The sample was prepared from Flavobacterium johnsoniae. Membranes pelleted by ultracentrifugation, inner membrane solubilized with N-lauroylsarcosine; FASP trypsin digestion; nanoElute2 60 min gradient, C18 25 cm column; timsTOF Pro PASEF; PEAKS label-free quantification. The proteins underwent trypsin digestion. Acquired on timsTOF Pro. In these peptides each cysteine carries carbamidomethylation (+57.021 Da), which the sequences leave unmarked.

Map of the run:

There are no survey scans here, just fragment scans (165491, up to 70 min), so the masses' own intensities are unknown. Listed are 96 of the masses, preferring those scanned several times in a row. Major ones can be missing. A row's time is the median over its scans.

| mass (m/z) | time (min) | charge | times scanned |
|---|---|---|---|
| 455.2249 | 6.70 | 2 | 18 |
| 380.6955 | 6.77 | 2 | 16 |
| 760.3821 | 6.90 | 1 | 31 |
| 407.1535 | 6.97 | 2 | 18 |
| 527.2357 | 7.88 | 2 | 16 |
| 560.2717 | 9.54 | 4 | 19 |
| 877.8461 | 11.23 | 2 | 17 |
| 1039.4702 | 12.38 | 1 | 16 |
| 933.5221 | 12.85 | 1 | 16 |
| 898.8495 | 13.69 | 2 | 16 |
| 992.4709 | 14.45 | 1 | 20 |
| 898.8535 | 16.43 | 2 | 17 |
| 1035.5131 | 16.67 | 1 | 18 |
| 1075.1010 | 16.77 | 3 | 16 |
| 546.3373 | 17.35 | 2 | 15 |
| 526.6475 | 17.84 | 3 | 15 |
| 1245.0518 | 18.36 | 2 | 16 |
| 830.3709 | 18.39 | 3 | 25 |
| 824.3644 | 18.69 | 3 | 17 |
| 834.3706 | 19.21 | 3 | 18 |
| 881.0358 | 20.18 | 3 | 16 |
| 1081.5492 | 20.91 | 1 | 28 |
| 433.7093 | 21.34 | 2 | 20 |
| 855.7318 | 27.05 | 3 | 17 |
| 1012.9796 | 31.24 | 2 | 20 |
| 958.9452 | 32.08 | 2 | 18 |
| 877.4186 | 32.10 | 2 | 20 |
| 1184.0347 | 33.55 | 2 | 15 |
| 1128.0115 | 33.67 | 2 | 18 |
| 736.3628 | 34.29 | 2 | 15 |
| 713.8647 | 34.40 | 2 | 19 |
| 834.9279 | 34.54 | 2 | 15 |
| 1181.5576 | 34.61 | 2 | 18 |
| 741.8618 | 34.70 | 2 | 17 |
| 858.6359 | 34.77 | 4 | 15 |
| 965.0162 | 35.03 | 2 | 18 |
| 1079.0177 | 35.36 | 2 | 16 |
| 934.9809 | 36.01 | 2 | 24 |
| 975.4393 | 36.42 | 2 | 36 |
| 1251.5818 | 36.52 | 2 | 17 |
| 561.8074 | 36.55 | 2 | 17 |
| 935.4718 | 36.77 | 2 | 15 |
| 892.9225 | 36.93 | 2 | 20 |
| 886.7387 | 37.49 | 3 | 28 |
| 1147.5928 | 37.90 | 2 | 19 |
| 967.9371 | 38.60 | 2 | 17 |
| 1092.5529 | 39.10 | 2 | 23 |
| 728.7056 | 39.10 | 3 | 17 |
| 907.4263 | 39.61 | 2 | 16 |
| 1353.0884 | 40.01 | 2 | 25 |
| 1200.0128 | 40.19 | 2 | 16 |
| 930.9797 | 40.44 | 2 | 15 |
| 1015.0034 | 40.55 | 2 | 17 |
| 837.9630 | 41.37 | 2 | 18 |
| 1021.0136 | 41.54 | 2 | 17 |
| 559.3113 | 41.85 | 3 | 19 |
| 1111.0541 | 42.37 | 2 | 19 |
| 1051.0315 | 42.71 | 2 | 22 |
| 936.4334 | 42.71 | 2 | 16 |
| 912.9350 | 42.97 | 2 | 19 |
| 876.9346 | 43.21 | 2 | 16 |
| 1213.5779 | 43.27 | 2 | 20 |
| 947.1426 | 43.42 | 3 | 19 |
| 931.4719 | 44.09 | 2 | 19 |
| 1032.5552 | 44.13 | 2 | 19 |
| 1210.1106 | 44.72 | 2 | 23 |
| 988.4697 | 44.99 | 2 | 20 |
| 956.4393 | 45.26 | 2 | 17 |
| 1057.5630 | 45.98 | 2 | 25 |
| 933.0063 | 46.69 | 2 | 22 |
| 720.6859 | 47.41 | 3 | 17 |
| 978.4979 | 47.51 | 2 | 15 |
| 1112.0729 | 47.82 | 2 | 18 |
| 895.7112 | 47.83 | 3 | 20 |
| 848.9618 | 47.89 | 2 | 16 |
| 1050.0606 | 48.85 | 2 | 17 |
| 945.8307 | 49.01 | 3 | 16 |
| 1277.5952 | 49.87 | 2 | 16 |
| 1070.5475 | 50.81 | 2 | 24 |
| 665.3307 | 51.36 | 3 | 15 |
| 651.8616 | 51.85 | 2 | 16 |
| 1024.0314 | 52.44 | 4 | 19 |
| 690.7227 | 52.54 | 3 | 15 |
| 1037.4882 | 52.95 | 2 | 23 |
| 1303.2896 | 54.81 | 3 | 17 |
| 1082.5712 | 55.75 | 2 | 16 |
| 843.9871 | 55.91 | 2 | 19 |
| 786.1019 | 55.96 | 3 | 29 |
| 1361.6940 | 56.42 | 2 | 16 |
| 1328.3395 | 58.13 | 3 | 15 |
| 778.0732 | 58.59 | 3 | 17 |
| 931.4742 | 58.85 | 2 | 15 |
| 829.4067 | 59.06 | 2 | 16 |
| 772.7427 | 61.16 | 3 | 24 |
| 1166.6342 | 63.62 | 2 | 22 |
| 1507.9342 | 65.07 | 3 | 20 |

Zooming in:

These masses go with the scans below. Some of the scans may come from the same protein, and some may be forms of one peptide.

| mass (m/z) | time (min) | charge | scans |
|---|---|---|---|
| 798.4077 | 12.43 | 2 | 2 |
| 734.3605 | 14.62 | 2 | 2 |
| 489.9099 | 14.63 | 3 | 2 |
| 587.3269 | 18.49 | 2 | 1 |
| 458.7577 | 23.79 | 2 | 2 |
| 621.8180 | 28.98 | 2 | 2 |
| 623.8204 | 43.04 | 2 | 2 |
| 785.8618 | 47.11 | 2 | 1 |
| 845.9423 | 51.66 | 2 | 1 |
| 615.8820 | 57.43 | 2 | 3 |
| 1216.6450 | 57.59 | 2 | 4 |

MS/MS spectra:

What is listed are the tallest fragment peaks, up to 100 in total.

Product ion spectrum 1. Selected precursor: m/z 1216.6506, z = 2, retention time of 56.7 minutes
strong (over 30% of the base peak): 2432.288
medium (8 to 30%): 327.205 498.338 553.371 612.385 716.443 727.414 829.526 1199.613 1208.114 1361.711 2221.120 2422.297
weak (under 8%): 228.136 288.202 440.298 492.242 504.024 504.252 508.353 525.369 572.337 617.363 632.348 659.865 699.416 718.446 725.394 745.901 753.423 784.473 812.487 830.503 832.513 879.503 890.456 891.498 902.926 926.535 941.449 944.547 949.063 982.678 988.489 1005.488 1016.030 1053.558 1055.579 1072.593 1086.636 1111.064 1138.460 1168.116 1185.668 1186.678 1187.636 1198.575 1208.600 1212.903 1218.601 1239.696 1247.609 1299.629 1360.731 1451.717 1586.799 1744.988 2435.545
Sequence: VINLLYIDQLNQDYDNPILR (0.99)
From: SSS sodium solute transporter superfamily (Fjoh_2962, A5FFN6)
Matched peaks:
y(2) 288.202
y(4) 498.338
y(5) 612.385
y(6) 727.414
y(7) 890.456
y(8) 1005.488
y(10) 1247.609
y(17)^2 1053.558
b(3) 327.205
b(5) 553.371
b(6) 716.443
b(7) 829.526
b(8) 944.547
b(9) 1072.593
b(10) 1185.668
y(8)-17 988.489
b(6)-17 699.416
b(7)-17 812.487
b(8)-18 926.535
b(9)-17 1055.579
p-17^2 1208.114
p 2432.288

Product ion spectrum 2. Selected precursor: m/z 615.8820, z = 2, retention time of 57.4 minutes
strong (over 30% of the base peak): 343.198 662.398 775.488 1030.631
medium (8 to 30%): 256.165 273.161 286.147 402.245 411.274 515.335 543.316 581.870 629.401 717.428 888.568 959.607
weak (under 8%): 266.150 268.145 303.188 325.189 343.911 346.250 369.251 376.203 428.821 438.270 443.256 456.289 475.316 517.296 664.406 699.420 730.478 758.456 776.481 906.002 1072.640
Sequence: SLAAILFLVQR (0.99)
From: SSS sodium solute transporter superfamily (Fjoh_2962, A5FFN6)
Matched peaks:
y(3) 402.245
y(4) 515.335
y(5) 662.398
y(6) 775.488
y(7) 888.568
y(8) 959.607
y(9) 1030.631
b(4) 343.198
b(5) 456.289
y(2)-17 286.147
y(6)-17 758.456
b(4)-18 325.189
b(5)-18 438.270
int. LAA 256.165
int. LAAI 369.251

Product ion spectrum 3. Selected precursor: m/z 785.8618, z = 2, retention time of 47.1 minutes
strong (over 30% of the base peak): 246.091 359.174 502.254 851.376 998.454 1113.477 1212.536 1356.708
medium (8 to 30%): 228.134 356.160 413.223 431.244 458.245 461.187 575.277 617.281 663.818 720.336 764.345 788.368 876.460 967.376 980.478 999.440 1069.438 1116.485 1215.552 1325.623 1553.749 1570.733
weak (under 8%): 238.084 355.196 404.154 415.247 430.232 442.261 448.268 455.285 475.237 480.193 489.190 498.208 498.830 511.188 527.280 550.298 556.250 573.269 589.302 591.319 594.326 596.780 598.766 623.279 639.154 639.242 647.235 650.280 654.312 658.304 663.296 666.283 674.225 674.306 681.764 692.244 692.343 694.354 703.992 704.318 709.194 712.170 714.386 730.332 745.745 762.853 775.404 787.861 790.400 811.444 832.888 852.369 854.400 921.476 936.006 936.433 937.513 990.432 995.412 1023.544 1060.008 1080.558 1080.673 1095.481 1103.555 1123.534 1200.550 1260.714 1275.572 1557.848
Sequence: MNIVDFSFDPEEK (0.99)
From: SSS sodium solute transporter superfamily (Fjoh_2962, A5FFN6)
Matched peaks:
y(4) 502.254
y(5) 617.281
y(6) 764.345
y(7) 851.376
y(8) 998.454
y(9) 1113.477
y(10) 1212.536
y(11) 1325.623
b(2) 246.091
b(3) 359.174
b(4) 458.245
b(5) 573.269
b(6) 720.336
y(9)-18 1095.481
y(11)-18^2 654.312
b(5)-17 556.250
b(8)-18 936.433
a(6) 692.343
int. NI 228.134

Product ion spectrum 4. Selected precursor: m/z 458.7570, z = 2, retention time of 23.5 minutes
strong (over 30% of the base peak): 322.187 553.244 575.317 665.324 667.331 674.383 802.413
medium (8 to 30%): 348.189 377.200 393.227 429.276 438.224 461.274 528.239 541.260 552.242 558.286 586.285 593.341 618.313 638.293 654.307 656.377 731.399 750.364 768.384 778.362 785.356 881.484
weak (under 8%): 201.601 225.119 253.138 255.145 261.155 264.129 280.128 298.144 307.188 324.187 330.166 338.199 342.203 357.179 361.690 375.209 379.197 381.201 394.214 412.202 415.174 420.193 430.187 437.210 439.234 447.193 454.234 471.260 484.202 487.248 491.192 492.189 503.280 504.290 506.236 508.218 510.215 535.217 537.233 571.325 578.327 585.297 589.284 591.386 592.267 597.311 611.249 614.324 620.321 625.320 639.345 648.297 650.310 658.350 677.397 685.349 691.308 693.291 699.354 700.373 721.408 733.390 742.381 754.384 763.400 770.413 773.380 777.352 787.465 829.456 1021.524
Sequence: ELVNLSNK (0.98)
From: SSS sodium solute transporter superfamily (Fjoh_2962, A5FFN6)
Matched peaks:
y(2) 261.155
y(3) 348.189
y(4) 461.274
y(5) 575.317
y(6) 674.383
y(7) 787.465
b(3) 342.203
b(7) 770.413
y(5)-17 558.286
y(6)-18 656.377
b(3)-18 324.187
b(6)-17 639.345

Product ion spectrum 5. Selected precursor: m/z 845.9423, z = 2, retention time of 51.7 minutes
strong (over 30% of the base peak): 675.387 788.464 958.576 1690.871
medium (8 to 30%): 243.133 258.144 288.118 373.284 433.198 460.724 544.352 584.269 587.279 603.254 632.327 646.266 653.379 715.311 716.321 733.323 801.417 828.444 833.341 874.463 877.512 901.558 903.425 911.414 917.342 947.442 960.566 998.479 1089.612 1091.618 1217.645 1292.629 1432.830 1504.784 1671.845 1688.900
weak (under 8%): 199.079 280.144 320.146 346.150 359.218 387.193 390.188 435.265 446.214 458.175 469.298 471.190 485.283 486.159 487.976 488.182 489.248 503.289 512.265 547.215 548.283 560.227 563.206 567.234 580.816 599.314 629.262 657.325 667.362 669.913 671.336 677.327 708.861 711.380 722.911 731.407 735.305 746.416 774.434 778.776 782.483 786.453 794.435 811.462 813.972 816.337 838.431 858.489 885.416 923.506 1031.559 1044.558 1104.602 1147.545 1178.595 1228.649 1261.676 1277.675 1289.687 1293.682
Sequence: SVAESQMGLIMNGLLK (0.99)
From: SSS sodium solute transporter superfamily (Fjoh_2962, A5FFN6)
Matched peaks:
y(3) 373.284
y(5) 544.352
y(6) 675.387
y(7) 788.464
y(8) 901.558
y(9) 958.576
y(10) 1089.612
y(14) 1504.784
b(3) 258.144
b(4) 387.193
b(7) 733.323
b(9) 903.425
b(11) 1147.545
y(13)-17^2 708.861
b(6)-18 584.269
b(7)-18 715.311
b(9)-18 885.416
b(10)-18 998.479
int. AES 288.118

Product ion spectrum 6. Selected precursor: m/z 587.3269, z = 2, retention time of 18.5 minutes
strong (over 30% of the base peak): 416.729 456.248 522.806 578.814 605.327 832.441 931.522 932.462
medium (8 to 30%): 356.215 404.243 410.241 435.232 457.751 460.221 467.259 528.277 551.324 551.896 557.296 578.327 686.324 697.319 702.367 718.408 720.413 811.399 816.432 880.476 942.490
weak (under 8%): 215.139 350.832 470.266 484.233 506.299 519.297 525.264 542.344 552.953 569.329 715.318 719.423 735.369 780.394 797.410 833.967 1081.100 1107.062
Compared with scan 4, the neutral mass is about 257.14 Da heavier. Moved by the same mass: scan 4's y(3) to 605.327 (y(5) here), y(4) to 718.408 (y(6) here), y(5) to 832.441 (y(7) here), y(6) to 931.522 (y(8) here).
Sequence: ELVNLSNKEK (0.99)
From: SSS sodium solute transporter superfamily (Fjoh_2962, A5FFN6)
Matched peaks:
y(5) 605.327
y(6) 718.408
y(7) 832.441
y(7)^2 416.729
y(8) 931.522
y(9)^2 522.806
b(4) 456.248
b(5) 569.329
y(8)-17^2 457.751
b(5)-18 551.324
a(2) 215.139
p-18^2 578.327
p-17^2 578.814

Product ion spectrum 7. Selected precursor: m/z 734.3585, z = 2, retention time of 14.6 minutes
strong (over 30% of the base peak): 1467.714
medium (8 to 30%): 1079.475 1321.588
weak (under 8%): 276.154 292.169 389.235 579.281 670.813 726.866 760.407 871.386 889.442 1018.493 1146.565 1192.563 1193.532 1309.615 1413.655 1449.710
Sequence: SAYKEEYHALEK (0.99)
From: SSS sodium solute transporter superfamily (Fjoh_2962, A5FFN6)
Matched peaks:
y(2) 276.154
y(3) 389.235
y(6) 760.407
y(7) 889.442
y(8) 1018.493
y(9) 1146.565
b(5) 579.281
b(7) 871.386
b(9) 1079.475
b(10) 1192.563
b(11) 1321.588
p 1467.714

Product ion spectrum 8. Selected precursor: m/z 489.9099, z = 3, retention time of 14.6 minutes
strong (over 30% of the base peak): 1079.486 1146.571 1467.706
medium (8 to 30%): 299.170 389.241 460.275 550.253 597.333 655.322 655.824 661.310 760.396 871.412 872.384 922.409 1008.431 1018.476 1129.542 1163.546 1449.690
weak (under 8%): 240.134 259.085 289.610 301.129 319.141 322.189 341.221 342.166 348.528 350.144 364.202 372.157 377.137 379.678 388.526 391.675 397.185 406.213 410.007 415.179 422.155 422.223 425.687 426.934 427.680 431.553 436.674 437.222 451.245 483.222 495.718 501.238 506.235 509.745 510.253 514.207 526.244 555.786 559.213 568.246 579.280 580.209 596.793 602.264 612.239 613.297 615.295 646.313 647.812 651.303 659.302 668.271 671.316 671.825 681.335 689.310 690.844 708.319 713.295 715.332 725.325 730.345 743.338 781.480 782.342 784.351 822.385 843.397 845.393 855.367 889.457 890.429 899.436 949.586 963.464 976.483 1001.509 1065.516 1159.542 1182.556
Same neutral mass as scan 7, in a different charge state and at about the same time. Recurring here: scan 7's b(5), b(9), y(3), y(6), y(7), y(8) and y(9).
Sequence: SAYKEEYHALEK (0.99)
From: SSS sodium solute transporter superfamily (Fjoh_2962, A5FFN6)
Matched peaks:
y(3) 389.241
y(4) 460.275
y(5) 597.333
y(5)^2 299.170
y(6) 760.396
y(7) 889.457
y(8) 1018.476
y(8)^2 509.745
y(9) 1146.571
y(10)^2 655.322
y(10)^3 437.222
y(11)^2 690.844
b(5) 579.280
b(6) 708.319
b(8) 1008.431
b(9) 1079.486
b(10)^2 596.793
b(11)^2 661.310
y(8)-17^2 501.238
y(9)-17 1129.542
y(10)-18^2 646.313
b(7)-17^2 427.680
b(8)-18^2 495.718
p 1467.706
int. HAL 322.189
int. EEY 422.155
int. YKEE 550.253
int. EEYH 559.213

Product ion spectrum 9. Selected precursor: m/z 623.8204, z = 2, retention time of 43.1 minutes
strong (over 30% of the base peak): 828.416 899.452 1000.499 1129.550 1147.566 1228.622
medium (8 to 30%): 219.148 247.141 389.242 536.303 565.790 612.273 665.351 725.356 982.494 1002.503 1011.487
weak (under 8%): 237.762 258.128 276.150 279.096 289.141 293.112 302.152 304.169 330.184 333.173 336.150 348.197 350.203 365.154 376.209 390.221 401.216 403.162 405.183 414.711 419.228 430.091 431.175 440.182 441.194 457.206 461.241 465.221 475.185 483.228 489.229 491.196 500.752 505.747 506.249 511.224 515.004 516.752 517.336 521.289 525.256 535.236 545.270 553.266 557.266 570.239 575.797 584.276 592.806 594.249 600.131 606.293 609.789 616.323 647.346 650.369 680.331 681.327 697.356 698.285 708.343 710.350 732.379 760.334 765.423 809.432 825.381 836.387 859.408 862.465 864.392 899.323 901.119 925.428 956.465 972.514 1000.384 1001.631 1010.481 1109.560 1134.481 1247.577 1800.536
Sequence: VFTAYEFLEK (0.99)
From: SSS sodium solute transporter superfamily (Fjoh_2962, A5FFN6)
Matched peaks:
y(2) 276.150
y(3) 389.242
y(4) 536.303
y(5) 665.351
y(5)^2 333.173
y(6) 828.416
y(6)^2 414.711
y(7) 899.452
y(8) 1000.499
y(8)^2 500.752
y(9) 1147.566
b(2) 247.141
b(3) 348.197
b(4) 419.228
y(5)-18 647.346
y(8)-18 982.494
y(9)-18 1129.550
b(3)-18 330.184
b(4)-18 401.216
a(2) 219.148
int. YE 293.112
int. YEF 440.182
int. YEFL 553.266

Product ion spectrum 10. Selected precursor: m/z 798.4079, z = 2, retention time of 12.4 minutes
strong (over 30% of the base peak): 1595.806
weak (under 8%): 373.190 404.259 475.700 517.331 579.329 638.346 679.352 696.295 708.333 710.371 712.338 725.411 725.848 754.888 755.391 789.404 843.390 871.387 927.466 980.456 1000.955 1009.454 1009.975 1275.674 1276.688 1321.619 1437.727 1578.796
Compared with scan 8, the neutral mass is about 128.09 Da heavier. Shared peaks include scan 8's b(6). Shifted by that mass, divided by the ion's charge: scan 8's y(3) to 517.331 (y(4) here), y(11)^2 to 754.888 (y(12)^2 here).
Sequence: SAYKEEYHALEKK (0.90)
From: SSS sodium solute transporter superfamily (Fjoh_2962, A5FFN6)
Matched peaks:
y(4) 517.331
y(11) 1437.727
y(12)^2 754.888
b(6) 708.333
b(7) 871.387
b(11) 1321.619
y(11)-18^2 710.371
a(7) 843.390
p-18^2 789.404
p 1595.806

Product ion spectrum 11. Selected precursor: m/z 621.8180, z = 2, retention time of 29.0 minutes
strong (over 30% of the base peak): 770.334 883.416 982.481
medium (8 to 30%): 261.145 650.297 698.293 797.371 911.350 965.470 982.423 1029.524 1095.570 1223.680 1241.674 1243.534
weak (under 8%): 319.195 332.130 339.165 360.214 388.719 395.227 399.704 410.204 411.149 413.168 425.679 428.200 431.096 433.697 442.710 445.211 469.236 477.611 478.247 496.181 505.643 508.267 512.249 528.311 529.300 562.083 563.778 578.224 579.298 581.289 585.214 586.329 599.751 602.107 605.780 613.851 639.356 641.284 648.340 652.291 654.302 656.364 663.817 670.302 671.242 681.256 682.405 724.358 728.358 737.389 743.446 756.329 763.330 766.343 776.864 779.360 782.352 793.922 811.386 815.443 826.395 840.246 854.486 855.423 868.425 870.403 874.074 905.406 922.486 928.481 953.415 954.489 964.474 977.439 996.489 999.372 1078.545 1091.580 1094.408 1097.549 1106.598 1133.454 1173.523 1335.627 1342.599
Sequence: GKPNDEELVLE (0.99)
From: SSS sodium solute transporter superfamily (Fjoh_2962, A5FFN6)
Matched peaks:
y(2) 261.145
y(3) 360.214
b(5) 512.249
b(6) 641.284
b(7) 770.334
b(8) 883.416
b(9) 982.481
b(10) 1095.570
b(8)-17^2 433.697
b(9)-18 964.474
b(10)-17 1078.545
a(8) 855.423
a(9) 954.489
int. PNDEE 585.214

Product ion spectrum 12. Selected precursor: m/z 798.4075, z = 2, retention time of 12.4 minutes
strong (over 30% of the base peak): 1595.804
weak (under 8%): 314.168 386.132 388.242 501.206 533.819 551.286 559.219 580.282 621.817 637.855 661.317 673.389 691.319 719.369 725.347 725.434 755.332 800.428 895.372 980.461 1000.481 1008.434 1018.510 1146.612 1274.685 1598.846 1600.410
Relative to scan 8, this peptide measures about 128.09 Da heavier. Shared peaks include scan 8's b(8) and b(11)^2. Shifted by that mass, divided by the ion's charge: scan 8's y(5) to 725.434 (y(6) here), y(9) to 1274.685 (y(10) here), y(10)^2 to 719.369 (y(11)^2 here).
Sequence: SAYKEEYHALEKK (0.90)
From: SSS sodium solute transporter superfamily (Fjoh_2962, A5FFN6)
Matched peaks:
y(6) 725.434
y(10) 1274.685
y(11)^2 719.369
b(8) 1008.434
b(11)^2 661.317
b(12)^2 725.347
p 1595.804

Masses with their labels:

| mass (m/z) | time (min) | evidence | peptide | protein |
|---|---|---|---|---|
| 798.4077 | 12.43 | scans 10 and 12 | SAYKEEYHALEKK | SSS sodium solute transporter superfamily (A5FFN6) |
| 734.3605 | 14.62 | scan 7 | SAYKEEYHALEK | SSS sodium solute transporter superfamily (A5FFN6) |
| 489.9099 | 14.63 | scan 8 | SAYKEEYHALEK | SSS sodium solute transporter superfamily (A5FFN6) |
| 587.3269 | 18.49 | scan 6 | ELVNLSNKEK | SSS sodium solute transporter superfamily (A5FFN6) |
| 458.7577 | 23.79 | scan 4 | ELVNLSNK | SSS sodium solute transporter superfamily (A5FFN6) |
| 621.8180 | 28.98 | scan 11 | GKPNDEELVLE | SSS sodium solute transporter superfamily (A5FFN6) |
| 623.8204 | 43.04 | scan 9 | VFTAYEFLEK | SSS sodium solute transporter superfamily (A5FFN6) |
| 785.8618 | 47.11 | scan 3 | MNIVDFSFDPEEK | SSS sodium solute transporter superfamily (A5FFN6) |
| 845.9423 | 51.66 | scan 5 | SVAESQMGLIMNGLLK | SSS sodium solute transporter superfamily (A5FFN6) |
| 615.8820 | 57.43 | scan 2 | SLAAILFLVQR | SSS sodium solute transporter superfamily (A5FFN6) |
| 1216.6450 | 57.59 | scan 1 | VINLLYIDQLNQDYDNPILR | SSS sodium solute transporter superfamily (A5FFN6) |

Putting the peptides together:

- Scans 1, 2, 3, 4, 5, 6, 7, 8, 9, 10, 11 and 12: 10 peptides of SSS sodium solute transporter superfamily (Fjoh_2962, A5FFN6). These scans cover residues 100-109, 117-127, 218-230, 263-278, 316-328, 338-357, 359-368 and 564-574 of its 574 residues.